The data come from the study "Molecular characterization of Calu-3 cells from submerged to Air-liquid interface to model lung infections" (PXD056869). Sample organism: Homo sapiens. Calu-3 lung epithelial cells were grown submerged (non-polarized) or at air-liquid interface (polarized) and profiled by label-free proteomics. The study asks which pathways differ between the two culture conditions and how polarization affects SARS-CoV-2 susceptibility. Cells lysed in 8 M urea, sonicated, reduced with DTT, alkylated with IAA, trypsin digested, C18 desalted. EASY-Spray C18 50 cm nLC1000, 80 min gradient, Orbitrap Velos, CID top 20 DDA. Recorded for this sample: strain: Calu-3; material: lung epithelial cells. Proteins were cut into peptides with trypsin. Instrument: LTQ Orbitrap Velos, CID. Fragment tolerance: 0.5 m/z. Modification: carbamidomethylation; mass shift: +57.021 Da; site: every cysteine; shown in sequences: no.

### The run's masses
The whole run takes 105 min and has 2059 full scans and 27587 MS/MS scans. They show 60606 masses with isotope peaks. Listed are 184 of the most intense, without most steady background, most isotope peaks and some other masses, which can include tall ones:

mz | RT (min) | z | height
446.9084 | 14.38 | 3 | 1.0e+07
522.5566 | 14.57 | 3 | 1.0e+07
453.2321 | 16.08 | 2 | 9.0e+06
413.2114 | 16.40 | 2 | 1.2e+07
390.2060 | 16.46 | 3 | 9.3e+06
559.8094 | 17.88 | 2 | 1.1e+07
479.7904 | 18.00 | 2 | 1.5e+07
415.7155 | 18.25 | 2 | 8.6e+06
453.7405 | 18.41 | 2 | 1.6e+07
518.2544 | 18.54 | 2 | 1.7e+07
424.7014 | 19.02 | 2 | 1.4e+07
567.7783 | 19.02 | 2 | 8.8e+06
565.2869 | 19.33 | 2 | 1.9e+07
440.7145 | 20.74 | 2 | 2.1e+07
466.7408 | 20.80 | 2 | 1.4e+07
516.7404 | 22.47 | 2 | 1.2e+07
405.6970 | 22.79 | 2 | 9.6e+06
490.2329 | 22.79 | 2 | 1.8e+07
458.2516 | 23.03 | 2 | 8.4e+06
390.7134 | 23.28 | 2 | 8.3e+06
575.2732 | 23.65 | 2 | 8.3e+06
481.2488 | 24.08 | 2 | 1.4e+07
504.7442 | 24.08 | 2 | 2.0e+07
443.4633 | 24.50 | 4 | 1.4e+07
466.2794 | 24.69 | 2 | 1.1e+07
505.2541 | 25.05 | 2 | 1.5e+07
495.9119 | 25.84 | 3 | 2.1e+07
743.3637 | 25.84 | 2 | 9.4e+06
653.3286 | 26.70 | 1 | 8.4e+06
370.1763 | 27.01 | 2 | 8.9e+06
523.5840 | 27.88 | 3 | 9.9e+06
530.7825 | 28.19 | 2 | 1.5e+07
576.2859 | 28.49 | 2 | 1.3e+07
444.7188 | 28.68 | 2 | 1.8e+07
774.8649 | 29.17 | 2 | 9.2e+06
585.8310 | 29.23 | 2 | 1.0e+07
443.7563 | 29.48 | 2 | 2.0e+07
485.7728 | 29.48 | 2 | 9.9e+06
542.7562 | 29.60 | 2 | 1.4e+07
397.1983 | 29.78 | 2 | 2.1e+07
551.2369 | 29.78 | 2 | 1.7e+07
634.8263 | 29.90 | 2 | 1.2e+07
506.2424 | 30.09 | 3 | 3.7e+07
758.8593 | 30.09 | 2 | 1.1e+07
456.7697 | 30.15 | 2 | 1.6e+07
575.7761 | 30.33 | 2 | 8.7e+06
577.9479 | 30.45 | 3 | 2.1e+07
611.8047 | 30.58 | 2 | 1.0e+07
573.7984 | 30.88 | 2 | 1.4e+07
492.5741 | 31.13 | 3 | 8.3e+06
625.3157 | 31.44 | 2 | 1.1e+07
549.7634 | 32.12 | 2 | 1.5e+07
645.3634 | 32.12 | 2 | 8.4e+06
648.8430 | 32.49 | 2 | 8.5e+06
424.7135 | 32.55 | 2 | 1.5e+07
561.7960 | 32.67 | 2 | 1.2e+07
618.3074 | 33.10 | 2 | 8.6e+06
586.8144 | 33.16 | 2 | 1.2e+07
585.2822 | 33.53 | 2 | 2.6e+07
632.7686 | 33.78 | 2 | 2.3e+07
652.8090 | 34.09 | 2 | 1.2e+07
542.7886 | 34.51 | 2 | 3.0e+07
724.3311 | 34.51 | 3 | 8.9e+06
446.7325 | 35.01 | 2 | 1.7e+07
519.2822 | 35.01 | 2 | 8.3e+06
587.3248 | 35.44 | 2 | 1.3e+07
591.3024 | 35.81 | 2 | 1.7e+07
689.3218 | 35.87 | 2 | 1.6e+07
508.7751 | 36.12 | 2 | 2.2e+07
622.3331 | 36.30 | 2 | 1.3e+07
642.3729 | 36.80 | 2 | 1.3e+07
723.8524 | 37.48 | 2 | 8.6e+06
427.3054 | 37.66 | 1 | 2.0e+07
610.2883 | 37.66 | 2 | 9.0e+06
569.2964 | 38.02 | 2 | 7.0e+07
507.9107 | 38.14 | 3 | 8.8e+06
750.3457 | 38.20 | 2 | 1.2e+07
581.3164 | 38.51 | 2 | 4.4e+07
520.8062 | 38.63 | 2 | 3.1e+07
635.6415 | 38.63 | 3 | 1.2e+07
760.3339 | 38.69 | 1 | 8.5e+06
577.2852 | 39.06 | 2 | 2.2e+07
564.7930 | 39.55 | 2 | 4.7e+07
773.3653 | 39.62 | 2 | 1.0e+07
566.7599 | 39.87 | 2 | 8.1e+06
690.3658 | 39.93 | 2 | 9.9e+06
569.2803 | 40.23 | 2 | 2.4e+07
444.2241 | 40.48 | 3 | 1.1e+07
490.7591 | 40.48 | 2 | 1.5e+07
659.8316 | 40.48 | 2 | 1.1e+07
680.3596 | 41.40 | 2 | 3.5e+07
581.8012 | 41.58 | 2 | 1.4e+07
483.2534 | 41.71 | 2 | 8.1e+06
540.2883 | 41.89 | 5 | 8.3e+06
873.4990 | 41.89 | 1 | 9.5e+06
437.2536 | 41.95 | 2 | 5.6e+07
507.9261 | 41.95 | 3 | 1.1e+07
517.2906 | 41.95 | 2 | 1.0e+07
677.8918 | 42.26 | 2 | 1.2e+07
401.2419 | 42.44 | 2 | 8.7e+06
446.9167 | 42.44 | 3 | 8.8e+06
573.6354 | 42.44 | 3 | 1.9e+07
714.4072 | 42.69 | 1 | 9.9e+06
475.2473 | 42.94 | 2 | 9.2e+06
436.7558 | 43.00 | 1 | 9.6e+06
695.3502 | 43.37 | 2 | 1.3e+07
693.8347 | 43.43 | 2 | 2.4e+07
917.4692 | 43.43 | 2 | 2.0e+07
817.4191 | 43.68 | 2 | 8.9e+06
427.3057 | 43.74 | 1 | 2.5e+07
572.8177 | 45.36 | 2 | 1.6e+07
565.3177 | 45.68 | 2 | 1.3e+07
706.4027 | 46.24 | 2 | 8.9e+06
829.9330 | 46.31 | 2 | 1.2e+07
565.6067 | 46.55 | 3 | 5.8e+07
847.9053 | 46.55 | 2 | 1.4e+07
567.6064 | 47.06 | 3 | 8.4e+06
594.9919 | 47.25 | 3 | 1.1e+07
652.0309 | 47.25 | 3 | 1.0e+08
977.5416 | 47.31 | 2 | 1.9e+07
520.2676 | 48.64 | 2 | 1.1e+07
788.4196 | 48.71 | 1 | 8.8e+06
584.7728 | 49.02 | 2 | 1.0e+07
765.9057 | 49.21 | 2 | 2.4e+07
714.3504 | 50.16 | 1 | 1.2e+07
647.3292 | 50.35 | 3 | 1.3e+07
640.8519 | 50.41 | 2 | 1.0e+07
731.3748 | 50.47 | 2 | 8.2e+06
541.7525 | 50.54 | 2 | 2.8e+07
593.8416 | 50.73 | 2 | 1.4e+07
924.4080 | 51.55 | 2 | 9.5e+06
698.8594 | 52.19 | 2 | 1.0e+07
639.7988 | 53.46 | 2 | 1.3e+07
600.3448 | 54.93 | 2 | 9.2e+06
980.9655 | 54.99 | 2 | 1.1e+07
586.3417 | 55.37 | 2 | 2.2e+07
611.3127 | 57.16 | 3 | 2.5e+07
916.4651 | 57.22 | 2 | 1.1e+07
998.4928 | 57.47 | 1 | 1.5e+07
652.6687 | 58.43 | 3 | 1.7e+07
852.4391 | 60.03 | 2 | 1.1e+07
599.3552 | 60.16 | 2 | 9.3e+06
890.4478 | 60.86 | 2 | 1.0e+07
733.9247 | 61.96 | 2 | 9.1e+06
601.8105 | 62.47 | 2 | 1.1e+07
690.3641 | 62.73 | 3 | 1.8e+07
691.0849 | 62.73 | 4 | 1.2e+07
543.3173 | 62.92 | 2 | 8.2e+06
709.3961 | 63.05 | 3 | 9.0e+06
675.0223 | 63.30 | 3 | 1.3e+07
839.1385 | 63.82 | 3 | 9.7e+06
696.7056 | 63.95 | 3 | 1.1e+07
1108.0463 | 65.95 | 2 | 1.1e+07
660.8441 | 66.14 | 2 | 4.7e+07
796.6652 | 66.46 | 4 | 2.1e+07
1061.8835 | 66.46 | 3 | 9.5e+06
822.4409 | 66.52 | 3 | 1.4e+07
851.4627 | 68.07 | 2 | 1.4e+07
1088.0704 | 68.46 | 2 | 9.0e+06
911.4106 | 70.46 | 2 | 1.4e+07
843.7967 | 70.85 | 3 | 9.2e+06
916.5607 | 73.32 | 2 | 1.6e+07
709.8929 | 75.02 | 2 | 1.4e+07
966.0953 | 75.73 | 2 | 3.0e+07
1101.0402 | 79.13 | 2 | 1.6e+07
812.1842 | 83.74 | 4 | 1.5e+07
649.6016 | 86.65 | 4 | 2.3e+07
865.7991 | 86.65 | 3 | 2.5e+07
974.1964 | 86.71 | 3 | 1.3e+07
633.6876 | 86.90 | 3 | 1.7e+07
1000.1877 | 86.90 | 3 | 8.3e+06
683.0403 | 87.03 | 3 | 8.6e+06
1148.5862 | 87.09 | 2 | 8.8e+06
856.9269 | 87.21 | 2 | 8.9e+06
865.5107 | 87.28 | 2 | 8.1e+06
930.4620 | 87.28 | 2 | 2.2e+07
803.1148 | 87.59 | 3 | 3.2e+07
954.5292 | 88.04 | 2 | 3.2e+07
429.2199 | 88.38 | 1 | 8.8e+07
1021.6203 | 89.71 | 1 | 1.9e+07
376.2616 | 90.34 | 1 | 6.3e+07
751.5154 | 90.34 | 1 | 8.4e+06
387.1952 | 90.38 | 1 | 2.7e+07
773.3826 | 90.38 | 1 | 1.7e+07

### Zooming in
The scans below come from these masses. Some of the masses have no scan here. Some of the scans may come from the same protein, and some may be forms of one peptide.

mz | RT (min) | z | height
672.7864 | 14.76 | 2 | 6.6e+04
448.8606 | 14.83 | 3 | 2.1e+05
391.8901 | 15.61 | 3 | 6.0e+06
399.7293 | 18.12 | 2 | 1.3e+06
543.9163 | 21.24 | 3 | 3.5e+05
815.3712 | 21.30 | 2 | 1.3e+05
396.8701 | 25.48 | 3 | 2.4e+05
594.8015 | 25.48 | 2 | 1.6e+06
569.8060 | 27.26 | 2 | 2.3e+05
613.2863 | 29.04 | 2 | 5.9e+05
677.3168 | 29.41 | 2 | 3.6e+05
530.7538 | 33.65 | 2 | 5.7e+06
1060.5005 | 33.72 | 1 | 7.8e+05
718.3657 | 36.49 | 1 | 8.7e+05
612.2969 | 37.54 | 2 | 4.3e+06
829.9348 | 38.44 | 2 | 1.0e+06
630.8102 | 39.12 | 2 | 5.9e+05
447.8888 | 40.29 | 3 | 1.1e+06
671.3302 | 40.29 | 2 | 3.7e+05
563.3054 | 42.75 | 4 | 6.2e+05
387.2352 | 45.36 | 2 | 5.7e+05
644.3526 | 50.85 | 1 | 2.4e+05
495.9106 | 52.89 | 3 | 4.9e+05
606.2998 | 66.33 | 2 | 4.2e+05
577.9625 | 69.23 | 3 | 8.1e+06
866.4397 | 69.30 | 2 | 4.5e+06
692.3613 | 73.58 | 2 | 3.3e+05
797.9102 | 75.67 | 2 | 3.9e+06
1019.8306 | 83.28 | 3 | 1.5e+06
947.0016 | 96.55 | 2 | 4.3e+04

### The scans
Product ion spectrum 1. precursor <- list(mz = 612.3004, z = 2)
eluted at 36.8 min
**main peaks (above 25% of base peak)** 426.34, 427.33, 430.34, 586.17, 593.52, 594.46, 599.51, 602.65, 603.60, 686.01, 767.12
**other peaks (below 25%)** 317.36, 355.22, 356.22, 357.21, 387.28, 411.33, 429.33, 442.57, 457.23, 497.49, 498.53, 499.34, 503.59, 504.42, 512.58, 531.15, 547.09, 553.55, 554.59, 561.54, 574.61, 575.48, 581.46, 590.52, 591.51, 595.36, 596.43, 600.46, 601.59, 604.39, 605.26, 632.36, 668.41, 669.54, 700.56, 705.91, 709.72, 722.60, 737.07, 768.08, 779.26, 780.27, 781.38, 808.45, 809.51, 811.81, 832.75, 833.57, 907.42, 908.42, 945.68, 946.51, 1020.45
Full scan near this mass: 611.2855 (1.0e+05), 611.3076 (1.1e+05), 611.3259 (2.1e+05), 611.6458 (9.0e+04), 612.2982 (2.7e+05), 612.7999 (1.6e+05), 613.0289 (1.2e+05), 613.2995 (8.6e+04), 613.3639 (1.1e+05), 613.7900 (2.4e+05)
What it could be:
1. RDDNMFQIGK	60%
From: Activated RNA polymerase II transcriptional coactivator p15 (SUB1, P53999), if the peptide is right
Fragment annotation:
m/z 317.36: y3 +IGK
m/z 387.28: b3 +RDD
m/z 632.36: b5 +NM
m/z 779.26: b6 +F
m/z 907.42: b7 +Q
m/z 1020.45: b8 +I
m/z 908.42: b7 13C

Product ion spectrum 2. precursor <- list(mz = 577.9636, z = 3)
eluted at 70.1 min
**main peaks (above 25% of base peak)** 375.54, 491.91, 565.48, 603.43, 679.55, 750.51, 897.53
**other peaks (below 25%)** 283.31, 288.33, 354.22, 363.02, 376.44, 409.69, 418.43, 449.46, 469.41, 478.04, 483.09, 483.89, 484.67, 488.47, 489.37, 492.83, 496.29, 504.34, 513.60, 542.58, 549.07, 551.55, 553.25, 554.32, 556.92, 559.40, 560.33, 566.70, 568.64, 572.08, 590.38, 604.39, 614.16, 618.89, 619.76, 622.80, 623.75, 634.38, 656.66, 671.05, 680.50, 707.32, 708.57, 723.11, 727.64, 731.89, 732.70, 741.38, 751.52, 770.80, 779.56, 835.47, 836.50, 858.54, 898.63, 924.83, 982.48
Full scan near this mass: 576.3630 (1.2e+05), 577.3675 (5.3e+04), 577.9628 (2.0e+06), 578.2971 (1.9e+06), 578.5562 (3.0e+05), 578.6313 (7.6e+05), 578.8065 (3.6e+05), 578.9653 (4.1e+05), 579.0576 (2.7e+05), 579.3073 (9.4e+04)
What it could be:
1. HNPFGPGQFFDLSIR	99%
From: Galectin-4 (LGALS4, P56470)
Fragment annotation:
m/z 288.33: y2 +IR
m/z 488.47: y4 +LS
m/z 603.43: y5 +D
m/z 750.51: y6 +F
m/z 897.53: y7 +F
m/z 449.46: y7²⁺
m/z 513.60: y8²⁺ +Q
m/z 590.38: y10²⁺ +PG
m/z 618.89: y11²⁺ +G
m/z 496.29: b4
m/z 553.25: b5 +G
m/z 707.32: b7 +PG
m/z 354.22: b7²⁺
m/z 835.47: b8 +Q
m/z 418.43: b8²⁺
m/z 982.48: b9 +F
m/z 491.91: b9²⁺
m/z 565.48: b10²⁺ +F
m/z 622.80: b11²⁺ +D
m/z 679.55: b12²⁺ +L
m/z 723.11: b13²⁺ +S
m/z 779.56: b14²⁺ +I
m/z 375.54: y3 or y6²⁺
m/z 489.37: y4 13C
m/z 604.39: y5 13C
m/z 751.52: y6 13C
m/z 898.63: y7 13C

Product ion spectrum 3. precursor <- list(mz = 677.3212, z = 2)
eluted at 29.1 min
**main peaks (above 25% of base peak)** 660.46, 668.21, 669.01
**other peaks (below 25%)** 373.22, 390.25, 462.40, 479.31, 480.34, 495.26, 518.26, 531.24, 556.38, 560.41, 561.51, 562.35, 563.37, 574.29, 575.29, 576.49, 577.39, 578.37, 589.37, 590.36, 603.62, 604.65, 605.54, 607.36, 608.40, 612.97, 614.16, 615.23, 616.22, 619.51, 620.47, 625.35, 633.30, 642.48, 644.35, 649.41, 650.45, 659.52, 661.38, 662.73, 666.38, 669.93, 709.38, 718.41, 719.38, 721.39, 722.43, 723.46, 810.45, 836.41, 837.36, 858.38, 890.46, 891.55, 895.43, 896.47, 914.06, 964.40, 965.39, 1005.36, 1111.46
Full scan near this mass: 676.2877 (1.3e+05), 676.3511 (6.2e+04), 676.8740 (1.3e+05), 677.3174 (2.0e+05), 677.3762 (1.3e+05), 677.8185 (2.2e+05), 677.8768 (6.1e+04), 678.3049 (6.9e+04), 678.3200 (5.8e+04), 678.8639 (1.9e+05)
What it could be:
1. QNFQDNQFQGK	99%
From: Neutrophil gelatinase-associated lipocalin (LCN2, P80188)
Fragment annotation:
m/z 479.31: y4
m/z 607.36: y5 +Q
m/z 721.39: y6 +N
m/z 836.41: y7 +D
m/z 964.40: y8 +Q
m/z 1111.46: y9 +F
m/z 390.25: b3 +QNF
m/z 518.26: b4 +Q
m/z 633.30: b5 +D
m/z 590.36: y5-NH3
m/z 373.22: b3-NH3
m/z 858.38: b7-NH3
m/z 1005.36: b8-NH3
m/z 668.21: prec-H2O²⁺
m/z 722.43: y6 13C
m/z 837.36: y7 13C

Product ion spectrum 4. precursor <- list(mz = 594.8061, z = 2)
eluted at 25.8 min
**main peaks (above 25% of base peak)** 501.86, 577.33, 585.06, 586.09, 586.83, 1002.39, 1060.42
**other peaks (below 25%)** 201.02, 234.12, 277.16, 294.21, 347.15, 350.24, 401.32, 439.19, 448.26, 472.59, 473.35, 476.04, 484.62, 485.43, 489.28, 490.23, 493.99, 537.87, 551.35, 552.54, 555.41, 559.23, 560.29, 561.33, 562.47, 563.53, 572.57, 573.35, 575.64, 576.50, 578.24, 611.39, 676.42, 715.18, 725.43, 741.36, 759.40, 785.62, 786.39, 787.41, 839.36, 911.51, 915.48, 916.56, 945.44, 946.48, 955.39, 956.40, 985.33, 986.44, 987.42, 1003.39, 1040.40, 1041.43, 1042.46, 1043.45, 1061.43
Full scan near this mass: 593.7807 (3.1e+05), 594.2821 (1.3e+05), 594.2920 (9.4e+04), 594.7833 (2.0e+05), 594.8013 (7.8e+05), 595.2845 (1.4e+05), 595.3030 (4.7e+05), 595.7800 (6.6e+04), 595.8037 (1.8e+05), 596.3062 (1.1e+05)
What it could be:
1. KDGYNYTLSK	99%
From: Protein S100-A11 (S100A11, P31949)
Fragment annotation:
m/z 234.12: y2 +SK
m/z 347.15: y3 +L
m/z 448.26: y4 +T
m/z 611.39: y5 +Y
m/z 725.43: y6 +N
m/z 945.44: y8 +GY
m/z 1060.42: y9 +D
m/z 578.24: b5
m/z 741.36: b6 +Y
m/z 955.39: b8 +TL
m/z 1042.46: b9 +S
m/z 586.09: prec-H2O²⁺
m/z 946.48: y8 13C
m/z 956.40: b8 13C
m/z 1061.43: y9 13C

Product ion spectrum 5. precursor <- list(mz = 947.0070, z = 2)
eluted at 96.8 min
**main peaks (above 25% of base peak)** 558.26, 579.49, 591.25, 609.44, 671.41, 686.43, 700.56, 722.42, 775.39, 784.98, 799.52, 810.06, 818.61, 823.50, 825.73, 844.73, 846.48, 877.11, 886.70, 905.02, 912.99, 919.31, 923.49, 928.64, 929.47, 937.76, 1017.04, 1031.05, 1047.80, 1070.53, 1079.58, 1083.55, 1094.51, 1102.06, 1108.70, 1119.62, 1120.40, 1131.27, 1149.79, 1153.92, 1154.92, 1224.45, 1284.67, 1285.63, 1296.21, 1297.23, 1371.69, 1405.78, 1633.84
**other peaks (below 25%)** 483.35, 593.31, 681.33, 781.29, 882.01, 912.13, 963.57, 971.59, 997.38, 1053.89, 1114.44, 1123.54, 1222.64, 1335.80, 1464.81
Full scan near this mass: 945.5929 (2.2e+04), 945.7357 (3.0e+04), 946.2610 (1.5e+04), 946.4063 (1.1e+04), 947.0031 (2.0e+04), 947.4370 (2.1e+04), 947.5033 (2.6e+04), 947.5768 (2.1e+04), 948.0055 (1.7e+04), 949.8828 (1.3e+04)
What it could be:
1. VDTLEIQGDVTLSYVQI	99%
From: Galectin-4 (LGALS4, P56470)
Fragment annotation:
m/z 609.44: y5
m/z 722.42: y6 +L
m/z 823.50: y7 +T
m/z 1094.51: y10 +GDV
m/z 1222.64: y11 +Q
m/z 1335.80: y12 +I
m/z 1464.81: y13 +E
m/z 558.26: b5
m/z 671.41: b6 +I
m/z 799.52: b7 +Q
m/z 971.59: b9 +GD
m/z 1070.53: b10 +V
m/z 1284.67: b12 +TL
m/z 1371.69: b13 +S
m/z 1633.84: b15 +YV
m/z 591.25: y5-H2O
m/z 1285.63: b12 13C

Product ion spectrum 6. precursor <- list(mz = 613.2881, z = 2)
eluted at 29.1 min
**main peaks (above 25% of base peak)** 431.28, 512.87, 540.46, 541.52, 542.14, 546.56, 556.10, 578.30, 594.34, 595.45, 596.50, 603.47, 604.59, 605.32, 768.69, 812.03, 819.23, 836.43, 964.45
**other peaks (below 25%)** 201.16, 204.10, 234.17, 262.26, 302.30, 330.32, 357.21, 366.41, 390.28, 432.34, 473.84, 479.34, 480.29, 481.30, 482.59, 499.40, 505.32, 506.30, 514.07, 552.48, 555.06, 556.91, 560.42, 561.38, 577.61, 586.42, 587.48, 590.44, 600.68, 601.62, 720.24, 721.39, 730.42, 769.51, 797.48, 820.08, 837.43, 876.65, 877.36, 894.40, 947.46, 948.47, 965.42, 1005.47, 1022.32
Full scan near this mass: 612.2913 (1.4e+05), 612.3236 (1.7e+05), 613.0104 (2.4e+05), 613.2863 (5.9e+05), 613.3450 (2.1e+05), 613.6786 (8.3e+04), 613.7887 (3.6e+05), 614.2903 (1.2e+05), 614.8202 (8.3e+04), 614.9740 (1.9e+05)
Against scan 3, the neutral mass is about 128.07 Da lighter. The peaks in common include scan 3's y4, y6, y7 and y8. Shifted by that mass: scan 3's b3 to 262.26 (b2 here), b4 to 390.28 (b3 here), b5 to 505.32 (b4 here).
What it could be:
1. NFQDNQFQGK	99%
From: Neutrophil gelatinase-associated lipocalin (LCN2, P80188)
Fragment annotation:
m/z 204.10: y2 +GK
m/z 479.34: y4 +FQ
m/z 721.39: y6 +NQ
m/z 836.43: y7 +D
m/z 964.45: y8 +Q
m/z 262.26: b2 +NF
m/z 390.28: b3 +Q
m/z 505.32: b4 +D
m/z 894.40: b7 +NQF
m/z 1022.32: b8 +Q
m/z 590.44: y5-NH3
m/z 947.46: y8-NH3
m/z 730.42: b6-NH3
m/z 877.36: b7-NH3
m/z 1005.47: b8-NH3
m/z 234.17: a2
m/z 604.59: prec-H2O²⁺
m/z 480.29: y4 13C
m/z 837.43: y7 13C
m/z 948.47: y8-NH3 13C
m/z 965.42: y8 13C

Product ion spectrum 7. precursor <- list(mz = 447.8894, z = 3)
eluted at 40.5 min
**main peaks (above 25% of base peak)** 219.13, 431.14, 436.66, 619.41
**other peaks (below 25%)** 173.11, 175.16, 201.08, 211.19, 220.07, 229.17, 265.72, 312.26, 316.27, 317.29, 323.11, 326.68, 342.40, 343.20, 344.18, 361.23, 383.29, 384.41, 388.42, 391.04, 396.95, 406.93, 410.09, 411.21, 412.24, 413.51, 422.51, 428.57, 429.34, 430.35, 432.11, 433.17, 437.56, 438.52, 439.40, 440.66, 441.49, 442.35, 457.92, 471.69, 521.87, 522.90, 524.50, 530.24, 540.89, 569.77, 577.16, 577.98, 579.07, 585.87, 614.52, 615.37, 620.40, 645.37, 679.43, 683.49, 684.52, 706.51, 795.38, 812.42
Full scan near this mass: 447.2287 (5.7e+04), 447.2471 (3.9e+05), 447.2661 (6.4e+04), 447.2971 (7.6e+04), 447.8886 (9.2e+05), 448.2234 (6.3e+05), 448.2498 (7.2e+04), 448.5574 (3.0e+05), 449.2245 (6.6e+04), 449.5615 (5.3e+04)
What it could be:
1. NGQHLFDFAHR	99%
From: Galectin-4 (LGALS4, P56470)
Fragment annotation:
m/z 175.16: y1 +R
m/z 312.26: y2 +H
m/z 383.29: y3 +A
m/z 530.24: y4 +F
m/z 265.72: y4²⁺
m/z 645.37: y5 +D
m/z 396.95: y6²⁺ +F
m/z 521.87: y8²⁺ +HL
m/z 585.87: y9²⁺ +Q
m/z 391.04: y9³⁺
m/z 614.52: y10²⁺ +G
m/z 410.09: y10³⁺
m/z 219.13: b4²⁺
m/z 812.42: b7 +LFD
m/z 406.93: b7²⁺
m/z 384.41: y3 13C

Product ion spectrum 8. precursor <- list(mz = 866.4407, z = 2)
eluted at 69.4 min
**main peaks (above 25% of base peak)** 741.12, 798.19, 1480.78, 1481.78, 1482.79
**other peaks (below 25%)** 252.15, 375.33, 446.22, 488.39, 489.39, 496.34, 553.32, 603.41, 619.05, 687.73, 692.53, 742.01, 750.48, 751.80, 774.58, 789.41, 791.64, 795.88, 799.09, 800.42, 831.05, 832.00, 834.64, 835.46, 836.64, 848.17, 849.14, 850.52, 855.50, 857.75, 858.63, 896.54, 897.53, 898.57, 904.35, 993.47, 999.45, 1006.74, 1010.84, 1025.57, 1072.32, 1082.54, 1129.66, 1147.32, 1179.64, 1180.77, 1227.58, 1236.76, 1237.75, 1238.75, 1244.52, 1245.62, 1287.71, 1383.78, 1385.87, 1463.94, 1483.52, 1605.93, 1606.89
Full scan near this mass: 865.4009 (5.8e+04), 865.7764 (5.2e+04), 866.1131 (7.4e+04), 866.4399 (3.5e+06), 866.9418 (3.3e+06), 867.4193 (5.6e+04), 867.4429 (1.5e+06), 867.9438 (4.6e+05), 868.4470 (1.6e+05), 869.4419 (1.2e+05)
The same neutral mass as scan 2, at another charge. Recurring here: that scan's b4, b5, b8, y4, y5, y6, y7 and y11²⁺.
What it could be:
1. HNPFGPGQFFDLSIR	99%
From: Galectin-4 (LGALS4, P56470)
Fragment annotation:
m/z 375.33: y3 +SIR
m/z 488.39: y4 +L
m/z 603.41: y5 +D
m/z 750.48: y6 +F
m/z 897.53: y7 +F
m/z 1025.57: y8 +Q
m/z 1082.54: y9 +G
m/z 1179.64: y10 +P
m/z 1236.76: y11 +G
m/z 619.05: y11²⁺
m/z 1383.78: y12 +F
m/z 692.53: y12²⁺
m/z 1480.78: y13 +P
m/z 741.12: y13²⁺
m/z 798.19: y14²⁺ +N
m/z 252.15: b2 +HN
m/z 496.34: b4 +PF
m/z 553.32: b5 +G
m/z 835.46: b8 +PGQ
m/z 1129.66: b10 +FF
m/z 1244.52: b11 +D
m/z 1227.58: b11-NH3
m/z 857.75: prec-H2O²⁺
m/z 489.39: y4 13C
m/z 898.57: y7 13C
m/z 1180.77: y10 13C
m/z 1237.75: y11 13C
m/z 1245.62: b11 13C
m/z 1481.78: y13 13C

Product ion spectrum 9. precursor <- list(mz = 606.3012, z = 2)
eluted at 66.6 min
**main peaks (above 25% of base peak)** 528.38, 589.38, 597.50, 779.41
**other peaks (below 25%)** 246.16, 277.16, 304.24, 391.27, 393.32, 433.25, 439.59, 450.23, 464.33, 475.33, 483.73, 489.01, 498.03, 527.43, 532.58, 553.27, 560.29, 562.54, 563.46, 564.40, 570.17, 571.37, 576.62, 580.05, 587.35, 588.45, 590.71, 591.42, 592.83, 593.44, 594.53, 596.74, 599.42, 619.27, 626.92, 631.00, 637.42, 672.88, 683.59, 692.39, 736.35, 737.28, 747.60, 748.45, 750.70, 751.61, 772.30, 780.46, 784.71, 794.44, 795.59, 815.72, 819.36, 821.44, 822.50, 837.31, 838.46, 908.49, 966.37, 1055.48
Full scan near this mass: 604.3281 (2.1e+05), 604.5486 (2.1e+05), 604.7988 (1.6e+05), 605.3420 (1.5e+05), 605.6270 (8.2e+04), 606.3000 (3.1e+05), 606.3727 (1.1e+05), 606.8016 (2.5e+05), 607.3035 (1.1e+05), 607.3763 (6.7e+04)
What it could be:
1. GVFEWEAFAR	99%
From: Phosphoglycerate kinase 1 (PGK1, P00558)
Fragment annotation:
m/z 246.16: y2 +AR
m/z 393.32: y3 +F
m/z 464.33: y4 +A
m/z 593.44: y5 +E
m/z 779.41: y6 +W
m/z 908.49: y7 +E
m/z 1055.48: y8 +F
m/z 528.38: y8²⁺
m/z 304.24: b3 +GVF
m/z 433.25: b4 +E
m/z 619.27: b5 +W
m/z 748.45: b6 +E
m/z 819.36: b7 +A
m/z 966.37: b8 +F
m/z 591.42: a5
m/z 597.50: prec-H2O²⁺
m/z 780.46: y6 13C

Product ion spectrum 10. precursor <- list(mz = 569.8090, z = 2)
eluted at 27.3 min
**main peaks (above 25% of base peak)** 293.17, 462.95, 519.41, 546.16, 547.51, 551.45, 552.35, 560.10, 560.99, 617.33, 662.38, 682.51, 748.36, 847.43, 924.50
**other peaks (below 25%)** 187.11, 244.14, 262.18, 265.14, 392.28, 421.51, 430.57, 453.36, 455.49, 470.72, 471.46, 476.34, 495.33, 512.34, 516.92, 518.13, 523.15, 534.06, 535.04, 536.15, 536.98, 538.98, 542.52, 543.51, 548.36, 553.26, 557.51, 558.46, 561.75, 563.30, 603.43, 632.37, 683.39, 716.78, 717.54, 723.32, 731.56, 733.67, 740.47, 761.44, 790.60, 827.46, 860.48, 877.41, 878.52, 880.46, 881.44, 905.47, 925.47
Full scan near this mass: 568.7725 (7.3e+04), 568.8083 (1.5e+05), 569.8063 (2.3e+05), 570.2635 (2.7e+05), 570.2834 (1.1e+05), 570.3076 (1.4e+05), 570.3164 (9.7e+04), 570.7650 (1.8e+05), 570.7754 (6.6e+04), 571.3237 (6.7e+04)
What it could be:
1. TIYELKEDK	99%
From: Neutrophil gelatinase-associated lipocalin (LCN2, P80188)
Fragment annotation:
m/z 262.18: y2 +DK
m/z 519.41: y4 +KE
m/z 632.37: y5 +L
m/z 761.44: y6 +E
m/z 924.50: y7 +Y
m/z 462.95: y7²⁺
m/z 748.36: b6
m/z 877.41: b7 +E
m/z 244.14: y2-H2O
m/z 731.56: b6-NH3
m/z 860.48: b7-NH3
m/z 187.11: a2
m/z 560.99: prec-H2O²⁺
m/z 878.52: b7 13C
m/z 925.47: y7 13C

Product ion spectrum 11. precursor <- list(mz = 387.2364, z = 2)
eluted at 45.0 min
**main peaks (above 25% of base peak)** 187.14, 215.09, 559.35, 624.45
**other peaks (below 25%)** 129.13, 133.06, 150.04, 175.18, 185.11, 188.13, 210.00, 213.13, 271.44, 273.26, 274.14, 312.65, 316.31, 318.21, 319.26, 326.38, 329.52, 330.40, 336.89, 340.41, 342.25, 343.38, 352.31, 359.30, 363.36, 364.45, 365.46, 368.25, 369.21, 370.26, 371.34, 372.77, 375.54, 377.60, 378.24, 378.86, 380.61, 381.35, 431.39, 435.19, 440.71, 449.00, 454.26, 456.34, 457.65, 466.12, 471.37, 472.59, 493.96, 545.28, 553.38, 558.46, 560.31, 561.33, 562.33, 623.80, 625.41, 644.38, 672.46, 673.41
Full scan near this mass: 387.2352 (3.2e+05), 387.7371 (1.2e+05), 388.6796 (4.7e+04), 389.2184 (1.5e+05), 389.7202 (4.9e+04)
What it could be:
1. TLKIPAM	99%
From: 60 kDa heat shock protein, mitochondrial (HSPD1, P10809)
Fragment annotation:
m/z 150.04: y1 +M
m/z 318.21: y3 +PA
m/z 559.35: y5 +KI
m/z 672.46: y6 +L
m/z 215.09: b2 +TL
m/z 456.34: b4 +KI
m/z 553.38: b5 +P
m/z 624.45: b6 +A
m/z 187.14: a2
m/z 378.24: prec-H2O²⁺
m/z 560.31: y5 13C
m/z 625.41: b6 13C

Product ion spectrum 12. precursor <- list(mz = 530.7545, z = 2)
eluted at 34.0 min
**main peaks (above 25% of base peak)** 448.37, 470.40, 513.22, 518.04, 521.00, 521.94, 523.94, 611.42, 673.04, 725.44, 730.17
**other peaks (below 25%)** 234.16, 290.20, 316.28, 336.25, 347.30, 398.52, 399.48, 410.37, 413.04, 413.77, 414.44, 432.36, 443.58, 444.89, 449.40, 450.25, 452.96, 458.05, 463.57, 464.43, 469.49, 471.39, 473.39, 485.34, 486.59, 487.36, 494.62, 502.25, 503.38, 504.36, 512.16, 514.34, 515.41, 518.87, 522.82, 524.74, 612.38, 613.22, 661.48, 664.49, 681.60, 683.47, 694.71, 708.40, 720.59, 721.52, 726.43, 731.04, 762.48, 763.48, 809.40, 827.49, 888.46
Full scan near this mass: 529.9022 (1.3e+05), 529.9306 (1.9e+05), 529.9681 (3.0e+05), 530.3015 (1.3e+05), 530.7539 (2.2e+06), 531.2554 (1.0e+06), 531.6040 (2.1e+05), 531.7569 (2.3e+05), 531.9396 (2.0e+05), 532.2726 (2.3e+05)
Compared with scan 4, this peptide measures about 128.10 Da lighter. The peaks in common include that scan's y2, y3, y4, y5 and y6. Moved by the same mass: that scan's b5 to 450.25 (b4 here), b8 to 827.49 (b7 here).
What it could be:
1. DGYNYTLSK	99%
From: Protein S100-A11 (S100A11, P31949)
Fragment annotation:
m/z 234.16: y2 +SK
m/z 347.30: y3 +L
m/z 448.37: y4 +T
m/z 611.42: y5 +Y
m/z 725.44: y6 +N
m/z 888.46: y7 +Y
m/z 444.89: y7²⁺
m/z 473.39: y8²⁺ +G
m/z 336.25: b3 +DGY
m/z 450.25: b4 +N
m/z 827.49: b7 +YTL
m/z 708.40: y6-NH3
m/z 432.36: b4-H2O
m/z 809.40: b7-H2O
m/z 521.94: prec-H2O²⁺
m/z 449.40: y4 13C
m/z 612.38: y5 13C
m/z 726.43: y6 13C

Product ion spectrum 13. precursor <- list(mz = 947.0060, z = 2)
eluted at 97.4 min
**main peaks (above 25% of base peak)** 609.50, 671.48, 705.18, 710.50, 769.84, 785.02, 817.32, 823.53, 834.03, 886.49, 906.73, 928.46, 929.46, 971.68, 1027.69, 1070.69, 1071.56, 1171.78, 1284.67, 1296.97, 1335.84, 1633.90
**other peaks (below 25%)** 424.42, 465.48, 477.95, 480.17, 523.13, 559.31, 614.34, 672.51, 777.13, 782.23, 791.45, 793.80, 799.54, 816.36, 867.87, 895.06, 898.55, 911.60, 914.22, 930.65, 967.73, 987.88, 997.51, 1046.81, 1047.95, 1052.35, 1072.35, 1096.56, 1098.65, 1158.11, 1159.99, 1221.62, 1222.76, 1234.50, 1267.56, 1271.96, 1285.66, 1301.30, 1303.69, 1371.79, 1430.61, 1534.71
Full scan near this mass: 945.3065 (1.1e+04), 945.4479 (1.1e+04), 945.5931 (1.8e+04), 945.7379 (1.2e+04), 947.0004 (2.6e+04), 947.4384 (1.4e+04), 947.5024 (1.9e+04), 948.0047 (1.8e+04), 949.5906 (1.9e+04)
Same precursor as scan 5. Shared peaks include that scan's b10, b12, b13, b15, y5, y7, y11 and y12.
What it could be:
1. VDTLEIQGDVTLSYVQI	99%
From: Galectin-4 (LGALS4, P56470)
Fragment annotation:
m/z 609.50: y5
m/z 823.53: y7 +TL
m/z 1222.76: y11
m/z 1335.84: y12 +I
m/z 671.48: b6
m/z 799.54: b7 +Q
m/z 971.68: b9 +GD
m/z 1070.69: b10 +V
m/z 1171.78: b11 +T
m/z 1284.67: b12 +L
m/z 1371.79: b13 +S
m/z 1633.90: b15 +YV
m/z 672.51: b6 13C
m/z 1285.66: b12 13C

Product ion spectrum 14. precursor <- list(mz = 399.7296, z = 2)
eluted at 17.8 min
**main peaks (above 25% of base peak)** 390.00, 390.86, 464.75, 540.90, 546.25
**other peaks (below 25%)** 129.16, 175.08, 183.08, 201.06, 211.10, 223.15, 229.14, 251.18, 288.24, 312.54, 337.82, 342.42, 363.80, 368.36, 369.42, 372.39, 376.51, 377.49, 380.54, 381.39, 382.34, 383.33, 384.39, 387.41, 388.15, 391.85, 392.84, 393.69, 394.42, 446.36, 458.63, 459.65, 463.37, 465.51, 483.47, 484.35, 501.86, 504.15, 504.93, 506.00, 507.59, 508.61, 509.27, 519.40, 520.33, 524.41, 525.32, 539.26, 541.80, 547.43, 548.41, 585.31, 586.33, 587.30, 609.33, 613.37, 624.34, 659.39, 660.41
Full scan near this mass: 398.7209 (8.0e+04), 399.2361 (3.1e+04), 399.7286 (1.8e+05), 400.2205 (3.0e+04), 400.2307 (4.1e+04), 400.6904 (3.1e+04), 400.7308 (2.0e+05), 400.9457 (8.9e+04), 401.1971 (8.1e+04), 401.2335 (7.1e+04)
What it could be:
1. ANPVEIR	60%
From: 60 kDa heat shock protein, mitochondrial (HSPD1, P10809), if the peptide is right
Fragment annotation:
m/z 175.08: y1 +R
m/z 288.24: y2 +I
m/z 613.37: y5 +PVE
m/z 624.34: b6
m/z 390.86: prec-H2O²⁺

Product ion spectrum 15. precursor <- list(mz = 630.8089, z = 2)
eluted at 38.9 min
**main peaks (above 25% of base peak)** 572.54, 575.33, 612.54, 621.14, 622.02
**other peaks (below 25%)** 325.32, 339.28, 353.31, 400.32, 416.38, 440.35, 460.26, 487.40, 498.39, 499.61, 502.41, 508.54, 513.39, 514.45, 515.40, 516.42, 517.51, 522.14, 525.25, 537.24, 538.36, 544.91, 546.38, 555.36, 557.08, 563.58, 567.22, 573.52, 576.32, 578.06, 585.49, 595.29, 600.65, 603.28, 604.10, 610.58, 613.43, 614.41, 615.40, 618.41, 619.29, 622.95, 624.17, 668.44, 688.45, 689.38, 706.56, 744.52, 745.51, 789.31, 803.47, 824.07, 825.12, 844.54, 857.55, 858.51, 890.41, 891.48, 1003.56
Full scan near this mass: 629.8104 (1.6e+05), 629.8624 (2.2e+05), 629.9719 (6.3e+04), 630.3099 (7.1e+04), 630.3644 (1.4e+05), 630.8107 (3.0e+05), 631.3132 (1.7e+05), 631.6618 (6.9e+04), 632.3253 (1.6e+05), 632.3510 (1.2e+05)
What it could be:
1. EQISDIDDAVR	99%
From: Activated RNA polymerase II transcriptional coactivator p15 (SUB1, P53999)
Fragment annotation:
m/z 460.26: y4
m/z 575.33: y5 +D
m/z 688.45: y6 +I
m/z 803.47: y7 +D
m/z 890.41: y8 +S
m/z 1003.56: y9 +I
m/z 353.31: b3-H2O
m/z 440.35: b4-H2O
m/z 555.36: b5-H2O
m/z 668.44: b6-H2O
m/z 576.32: y5 13C
m/z 689.38: y6 13C
m/z 891.48: y8 13C

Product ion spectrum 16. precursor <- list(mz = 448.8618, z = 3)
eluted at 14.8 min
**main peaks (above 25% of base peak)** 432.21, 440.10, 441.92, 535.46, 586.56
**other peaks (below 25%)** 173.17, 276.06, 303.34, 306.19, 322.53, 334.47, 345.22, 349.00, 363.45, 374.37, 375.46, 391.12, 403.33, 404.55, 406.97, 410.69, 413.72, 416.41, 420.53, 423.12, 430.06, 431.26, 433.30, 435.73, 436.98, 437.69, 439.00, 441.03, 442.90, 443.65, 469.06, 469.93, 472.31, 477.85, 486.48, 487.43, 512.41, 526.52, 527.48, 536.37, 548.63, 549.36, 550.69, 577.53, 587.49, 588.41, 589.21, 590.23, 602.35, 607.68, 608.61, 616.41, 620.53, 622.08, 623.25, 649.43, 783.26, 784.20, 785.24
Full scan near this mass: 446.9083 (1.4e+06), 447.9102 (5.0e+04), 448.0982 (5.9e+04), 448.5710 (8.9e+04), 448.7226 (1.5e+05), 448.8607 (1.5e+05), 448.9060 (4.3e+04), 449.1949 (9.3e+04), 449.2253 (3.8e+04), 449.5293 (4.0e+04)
What it could be:
1. DCDQHSDIAQR	99%
From: Endoplasmic reticulum resident protein 44 (ERP44, Q9BS26)
Fragment annotation:
m/z 374.37: y3 +AQR
m/z 487.43: y4 +I
m/z 602.35: y5 +D
m/z 345.22: y6²⁺ +S
m/z 413.72: y7²⁺ +H
m/z 535.46: y9²⁺ +DQ
m/z 410.69: y10³⁺ +C
m/z 276.06: b2 +DC
m/z 391.12: b3 +D
m/z 430.06: b7²⁺
m/z 375.46: y3 13C

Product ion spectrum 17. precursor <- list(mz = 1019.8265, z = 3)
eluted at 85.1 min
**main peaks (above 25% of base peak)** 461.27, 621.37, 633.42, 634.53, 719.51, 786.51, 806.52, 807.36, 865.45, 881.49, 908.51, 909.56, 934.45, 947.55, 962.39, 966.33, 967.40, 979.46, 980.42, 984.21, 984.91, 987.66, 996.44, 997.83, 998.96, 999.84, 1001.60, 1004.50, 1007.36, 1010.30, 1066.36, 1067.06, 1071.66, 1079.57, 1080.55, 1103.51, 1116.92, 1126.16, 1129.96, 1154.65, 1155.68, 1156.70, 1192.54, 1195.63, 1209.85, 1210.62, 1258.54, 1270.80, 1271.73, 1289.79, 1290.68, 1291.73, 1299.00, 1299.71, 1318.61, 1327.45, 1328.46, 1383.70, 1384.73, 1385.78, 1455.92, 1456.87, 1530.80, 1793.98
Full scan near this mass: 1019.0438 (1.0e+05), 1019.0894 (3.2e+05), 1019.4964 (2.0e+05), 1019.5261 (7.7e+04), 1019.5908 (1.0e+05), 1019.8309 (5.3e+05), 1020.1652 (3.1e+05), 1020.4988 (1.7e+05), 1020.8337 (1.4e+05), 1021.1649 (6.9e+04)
What it could be:
1. TAFQEALDAAGDKLVVVDFSATWCGPCK via the M+1 peak	20%
2. TAFQ(+0.98)EALDAAGDKLVVVDFSATWCGPCK	5%
From: Thioredoxin (TXN, P10599), if the peptide is right
Fragment annotation, taking the likeliest candidate:
m/z 461.27: y4
m/z 621.37: y5 +C
m/z 807.36: y6 +W
m/z 908.51: y7 +T
m/z 979.46: y8 +A
m/z 1066.36: y9 +S
m/z 934.45: y16²⁺
m/z 947.55: b9
m/z 1318.61: b13
m/z 1530.80: b15 +LV
m/z 865.45: b17²⁺ +VV
m/z 996.44: b19²⁺ +DF
m/z 1299.00: b24²⁺
m/z 1327.45: b25²⁺ +G
m/z 1455.92: b27²⁺ +PC
m/z 1195.63: y10-H2O
m/z 962.39: y8-NH3 or y26³⁺
m/z 909.56: y7 13C
m/z 980.42: y8 13C

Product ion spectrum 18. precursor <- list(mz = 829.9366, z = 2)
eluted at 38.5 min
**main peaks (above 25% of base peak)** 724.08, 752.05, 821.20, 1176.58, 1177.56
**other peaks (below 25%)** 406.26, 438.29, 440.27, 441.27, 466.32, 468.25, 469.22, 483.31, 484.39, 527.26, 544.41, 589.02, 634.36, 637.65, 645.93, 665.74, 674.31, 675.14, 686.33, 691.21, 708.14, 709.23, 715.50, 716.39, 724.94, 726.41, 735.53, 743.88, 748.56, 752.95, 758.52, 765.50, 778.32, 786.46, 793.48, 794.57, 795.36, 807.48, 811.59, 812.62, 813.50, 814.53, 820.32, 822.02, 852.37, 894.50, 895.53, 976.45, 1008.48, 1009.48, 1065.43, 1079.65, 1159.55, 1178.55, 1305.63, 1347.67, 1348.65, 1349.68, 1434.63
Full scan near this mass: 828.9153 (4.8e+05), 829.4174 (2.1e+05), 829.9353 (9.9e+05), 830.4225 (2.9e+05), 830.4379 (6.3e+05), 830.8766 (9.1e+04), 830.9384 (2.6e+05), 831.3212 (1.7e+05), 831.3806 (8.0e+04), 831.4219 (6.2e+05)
What it could be:
1. IVVGNPANTNCLTASK	99%
From: Malate dehydrogenase, cytoplasmic (MDH1, P40925)
Fragment annotation:
m/z 406.26: y4
m/z 793.48: y7 +NCL
m/z 894.50: y8 +T
m/z 1008.48: y9 +N
m/z 1079.65: y10 +A
m/z 1176.58: y11 +P
m/z 589.02: y11²⁺
m/z 645.93: y12²⁺ +N
m/z 1347.67: y13 +G
m/z 674.31: y13²⁺
m/z 724.08: y14²⁺ +V
m/z 483.31: b5
m/z 765.50: b8 +PAN
m/z 1159.55: y11-NH3
m/z 466.32: b5-NH3
m/z 634.36: b7-NH3
m/z 748.56: b8-NH3
m/z 821.20: prec-H2O²⁺
m/z 895.53: y8 13C
m/z 1177.56: y11 13C
m/z 1348.65: y13 13C

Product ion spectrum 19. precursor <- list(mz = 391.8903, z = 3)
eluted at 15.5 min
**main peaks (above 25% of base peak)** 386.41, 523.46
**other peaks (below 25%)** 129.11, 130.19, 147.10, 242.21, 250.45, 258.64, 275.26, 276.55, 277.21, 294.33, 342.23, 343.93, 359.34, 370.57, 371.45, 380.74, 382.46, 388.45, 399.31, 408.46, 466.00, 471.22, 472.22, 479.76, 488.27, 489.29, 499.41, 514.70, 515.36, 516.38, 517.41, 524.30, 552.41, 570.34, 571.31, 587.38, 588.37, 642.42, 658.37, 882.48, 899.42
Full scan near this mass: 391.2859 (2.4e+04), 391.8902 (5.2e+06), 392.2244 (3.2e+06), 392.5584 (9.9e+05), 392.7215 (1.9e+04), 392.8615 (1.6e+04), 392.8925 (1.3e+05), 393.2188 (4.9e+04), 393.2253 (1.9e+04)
What it could be:
1. PDSEASALKKK	60%
Fragment annotation:
m/z 516.38: y4
m/z 514.70: b10²⁺
m/z 129.11: y1-H2O
m/z 499.41: y4-NH3
m/z 587.38: y5 or b6
m/z 517.41: y4 13C

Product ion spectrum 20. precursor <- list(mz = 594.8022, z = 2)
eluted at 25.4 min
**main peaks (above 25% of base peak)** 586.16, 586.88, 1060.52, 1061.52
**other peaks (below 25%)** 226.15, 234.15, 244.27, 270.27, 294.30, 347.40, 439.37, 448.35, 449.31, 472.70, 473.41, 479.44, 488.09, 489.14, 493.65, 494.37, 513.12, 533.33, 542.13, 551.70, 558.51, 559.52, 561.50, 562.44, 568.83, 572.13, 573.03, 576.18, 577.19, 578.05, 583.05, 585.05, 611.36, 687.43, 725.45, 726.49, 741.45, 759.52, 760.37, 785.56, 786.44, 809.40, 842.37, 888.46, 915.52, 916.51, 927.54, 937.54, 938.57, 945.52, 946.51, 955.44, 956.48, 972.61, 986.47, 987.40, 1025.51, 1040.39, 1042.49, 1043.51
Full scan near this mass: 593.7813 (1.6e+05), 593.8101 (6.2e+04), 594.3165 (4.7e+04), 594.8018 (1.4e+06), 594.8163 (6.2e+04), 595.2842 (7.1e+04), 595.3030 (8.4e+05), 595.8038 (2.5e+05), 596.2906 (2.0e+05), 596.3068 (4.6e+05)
Same precursor as scan 4 and at about the same time. The peaks in common include scan 4's b8, b9, y2, y4, y5, y6, y8 and y9.
What it could be:
1. KDGYNYTLSK	99%
From: Protein S100-A11 (S100A11, P31949)
Fragment annotation:
m/z 234.15: y2 +SK
m/z 448.35: y4 +TL
m/z 611.36: y5 +Y
m/z 725.45: y6 +N
m/z 888.46: y7 +Y
m/z 945.52: y8 +G
m/z 1060.52: y9 +D
m/z 244.27: b2 +KD
m/z 741.45: b6
m/z 842.37: b7 +T
m/z 955.44: b8 +L
m/z 1042.49: b9 +S
m/z 226.15: b2-H2O
m/z 937.54: b8-H2O
m/z 1025.51: b9-NH3
m/z 586.16: prec-H2O²⁺
m/z 726.49: y6 13C
m/z 946.51: y8 13C
m/z 956.48: b8 13C
m/z 1061.52: y9 13C

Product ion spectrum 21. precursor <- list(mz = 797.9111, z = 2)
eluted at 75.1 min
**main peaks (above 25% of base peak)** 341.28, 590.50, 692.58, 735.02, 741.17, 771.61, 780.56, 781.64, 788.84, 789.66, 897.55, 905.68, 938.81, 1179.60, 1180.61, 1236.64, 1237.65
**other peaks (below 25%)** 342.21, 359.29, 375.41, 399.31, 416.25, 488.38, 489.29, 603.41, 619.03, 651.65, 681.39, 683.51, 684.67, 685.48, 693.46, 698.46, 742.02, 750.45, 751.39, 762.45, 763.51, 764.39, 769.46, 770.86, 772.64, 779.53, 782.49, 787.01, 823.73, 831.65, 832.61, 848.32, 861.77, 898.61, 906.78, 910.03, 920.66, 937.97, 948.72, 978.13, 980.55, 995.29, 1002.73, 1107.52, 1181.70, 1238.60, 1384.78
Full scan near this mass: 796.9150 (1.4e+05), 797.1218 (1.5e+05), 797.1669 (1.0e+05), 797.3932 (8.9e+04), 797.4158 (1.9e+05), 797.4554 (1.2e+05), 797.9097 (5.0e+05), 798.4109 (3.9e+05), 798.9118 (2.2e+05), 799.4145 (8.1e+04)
Compared with scan 8, this peptide measures about 137.06 Da lighter. Shared peaks include that scan's y5, y6, y7, y10, y11, y11²⁺, y12²⁺ and y13²⁺. Shifted by that mass: that scan's b4 to 359.29 (b3 here), b5 to 416.25 (b4 here), b8 to 698.46 (b7 here), b11 to 1107.52 (b10 here).
What it could be:
1. NPFGPGQFFDLSIR	99%
From: Galectin-4 (LGALS4, P56470)
Fragment annotation:
m/z 375.41: y3 +SIR
m/z 488.38: y4 +L
m/z 603.41: y5 +D
m/z 750.45: y6 +F
m/z 897.55: y7 +F
m/z 1179.60: y10 +PGQ
m/z 590.50: y10²⁺
m/z 1236.64: y11 +G
m/z 619.03: y11²⁺
m/z 692.58: y12²⁺ +F
m/z 741.17: y13²⁺ +P
m/z 359.29: b3 +NPF
m/z 416.25: b4 +G
m/z 698.46: b7 +PGQ
m/z 1107.52: b10 +FFD
m/z 341.28: b3-H2O
m/z 399.31: b4-NH3
m/z 681.39: b7-NH3
m/z 788.84: prec-H2O²⁺
m/z 489.29: y4 13C
m/z 751.39: y6 13C
m/z 898.61: y7 13C
m/z 1180.61: y10 13C
m/z 1237.65: y11 13C

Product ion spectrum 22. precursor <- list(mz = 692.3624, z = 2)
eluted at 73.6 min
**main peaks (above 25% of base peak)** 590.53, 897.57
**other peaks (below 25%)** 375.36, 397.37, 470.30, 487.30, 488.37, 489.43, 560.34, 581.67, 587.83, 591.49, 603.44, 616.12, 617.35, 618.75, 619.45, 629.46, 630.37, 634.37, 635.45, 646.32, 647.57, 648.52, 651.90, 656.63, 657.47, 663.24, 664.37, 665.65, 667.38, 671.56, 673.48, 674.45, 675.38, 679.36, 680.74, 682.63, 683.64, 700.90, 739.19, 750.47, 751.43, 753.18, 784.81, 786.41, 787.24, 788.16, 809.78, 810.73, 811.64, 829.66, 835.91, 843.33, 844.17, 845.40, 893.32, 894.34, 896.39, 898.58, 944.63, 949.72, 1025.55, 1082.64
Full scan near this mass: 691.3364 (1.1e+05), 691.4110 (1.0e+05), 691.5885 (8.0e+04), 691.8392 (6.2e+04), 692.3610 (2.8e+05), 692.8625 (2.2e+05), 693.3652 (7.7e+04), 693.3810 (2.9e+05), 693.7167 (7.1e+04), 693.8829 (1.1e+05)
Against scan 21, the neutral mass is about 211.10 Da lighter. Recurring here: scan 21's y3, y4, y5, y6, y7, y10²⁺ and y11²⁺. Moved by the same mass: scan 21's b7 to 487.30 (b5 here), b10 to 896.39 (b8 here), y11 to 1025.55 (y8 here).
What it could be:
1. FGPGQFFDLSIR	99%
From: Galectin-4 (LGALS4, P56470)
Fragment annotation:
m/z 375.36: y3 +SIR
m/z 488.37: y4 +L
m/z 603.44: y5 +D
m/z 750.47: y6 +F
m/z 897.57: y7 +F
m/z 1025.55: y8 +Q
m/z 1082.64: y9 +G
m/z 590.53: y10²⁺ +P
m/z 618.75: y11²⁺ +G
m/z 487.30: b5
m/z 634.37: b6 +F
m/z 896.39: b8 +FD
m/z 470.30: b5-NH3
m/z 617.35: b6-NH3
m/z 683.64: prec-H2O²⁺
m/z 489.43: y4 13C
m/z 751.43: y6 13C
m/z 898.58: y7 13C

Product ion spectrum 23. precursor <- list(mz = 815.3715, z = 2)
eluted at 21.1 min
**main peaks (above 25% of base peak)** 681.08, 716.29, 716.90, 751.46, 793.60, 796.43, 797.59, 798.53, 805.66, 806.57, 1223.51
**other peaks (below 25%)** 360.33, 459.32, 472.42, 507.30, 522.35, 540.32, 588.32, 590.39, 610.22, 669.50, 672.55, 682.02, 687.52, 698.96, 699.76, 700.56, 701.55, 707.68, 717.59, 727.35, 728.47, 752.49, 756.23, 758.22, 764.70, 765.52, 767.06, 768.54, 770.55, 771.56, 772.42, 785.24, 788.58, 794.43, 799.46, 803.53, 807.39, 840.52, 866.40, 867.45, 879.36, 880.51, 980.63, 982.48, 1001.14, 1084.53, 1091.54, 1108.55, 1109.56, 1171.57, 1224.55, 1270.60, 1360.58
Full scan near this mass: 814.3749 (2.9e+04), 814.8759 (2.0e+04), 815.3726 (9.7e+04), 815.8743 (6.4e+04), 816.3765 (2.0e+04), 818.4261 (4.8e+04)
What it could be:
1. TPAHDQNDYEVGQR	99%
From: Valine--tRNA ligase (VARS1, P26640)
Fragment annotation:
m/z 360.33: y3 +GQR
m/z 459.32: y4 +V
m/z 588.32: y5 +E
m/z 751.46: y6 +Y
m/z 866.40: y7 +D
m/z 980.63: y8 +N
m/z 1108.55: y9 +Q
m/z 1223.51: y10 +D
m/z 1360.58: y11 +H
m/z 681.08: y11²⁺
m/z 716.29: y12²⁺ +A
m/z 522.35: b5
m/z 879.36: b8 +QND
m/z 1171.57: b10 +YE
m/z 1270.60: b11 +V
m/z 1091.54: y9-NH3
m/z 806.57: prec-H2O²⁺
m/z 752.49: y6 13C
m/z 880.51: b8 13C
m/z 1109.56: y9 13C
m/z 1224.55: y10 13C

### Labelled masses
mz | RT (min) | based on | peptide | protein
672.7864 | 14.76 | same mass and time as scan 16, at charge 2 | DCDQHSDIAQR | ERP44
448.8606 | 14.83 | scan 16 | DCDQHSDIAQR | ERP44
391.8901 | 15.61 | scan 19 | PDSEASALKKK (uncertain) | -
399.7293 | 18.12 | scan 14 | ANPVEIR (uncertain) | HSPD1, if the peptide is right
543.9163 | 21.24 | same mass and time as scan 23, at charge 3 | TPAHDQNDYEVGQR | VARS1
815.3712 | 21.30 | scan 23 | TPAHDQNDYEVGQR | VARS1
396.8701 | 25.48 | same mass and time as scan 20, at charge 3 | KDGYNYTLSK | S100A11
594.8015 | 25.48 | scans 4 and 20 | KDGYNYTLSK | S100A11
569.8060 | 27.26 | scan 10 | TIYELKEDK | LCN2
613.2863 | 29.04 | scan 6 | NFQDNQFQGK | LCN2
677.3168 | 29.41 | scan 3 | QNFQDNQFQGK | LCN2
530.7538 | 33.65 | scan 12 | DGYNYTLSK | S100A11
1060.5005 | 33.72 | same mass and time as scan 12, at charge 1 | DGYNYTLSK | S100A11
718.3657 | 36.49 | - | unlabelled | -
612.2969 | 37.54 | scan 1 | RDDNMFQIGK (uncertain) | SUB1, if the peptide is right
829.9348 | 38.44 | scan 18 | IVVGNPANTNCLTASK | MDH1
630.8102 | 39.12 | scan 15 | EQISDIDDAVR | SUB1
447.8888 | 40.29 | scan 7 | NGQHLFDFAHR | LGALS4
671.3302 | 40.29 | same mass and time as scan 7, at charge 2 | NGQHLFDFAHR | LGALS4
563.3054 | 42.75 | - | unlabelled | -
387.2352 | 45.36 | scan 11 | TLKIPAM | HSPD1
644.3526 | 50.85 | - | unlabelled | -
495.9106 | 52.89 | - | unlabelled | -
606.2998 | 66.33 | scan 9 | GVFEWEAFAR | PGK1
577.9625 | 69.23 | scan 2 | HNPFGPGQFFDLSIR | LGALS4
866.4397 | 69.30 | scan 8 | HNPFGPGQFFDLSIR | LGALS4
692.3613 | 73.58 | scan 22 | FGPGQFFDLSIR | LGALS4
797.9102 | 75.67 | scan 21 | NPFGPGQFFDLSIR | LGALS4
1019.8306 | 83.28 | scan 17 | TAFQEALDAAGDKLVVVDFSATWCGPCK via the M+1 peak (only a guess) | TXN, if the peptide is right
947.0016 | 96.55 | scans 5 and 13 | VDTLEIQGDVTLSYVQI | LGALS4

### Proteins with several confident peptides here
- Scans 2, 5, 7, 8, 13, 21 and 22: 5 peptides of Galectin-4 (LGALS4, P56470). These scans cover residues 265-279, 290-300 and 307-323 of its 323 residues.
- Scans 3, 6 and 10: 3 peptides of Neutrophil gelatinase-associated lipocalin (LCN2, P80188). These scans cover residues 40-50 and 74-82 of its 198 residues.
- Scans 4, 12 and 20: 2 peptides of Protein S100-A11 (S100A11, P31949). These scans cover residues 27-36 of its 105 residues.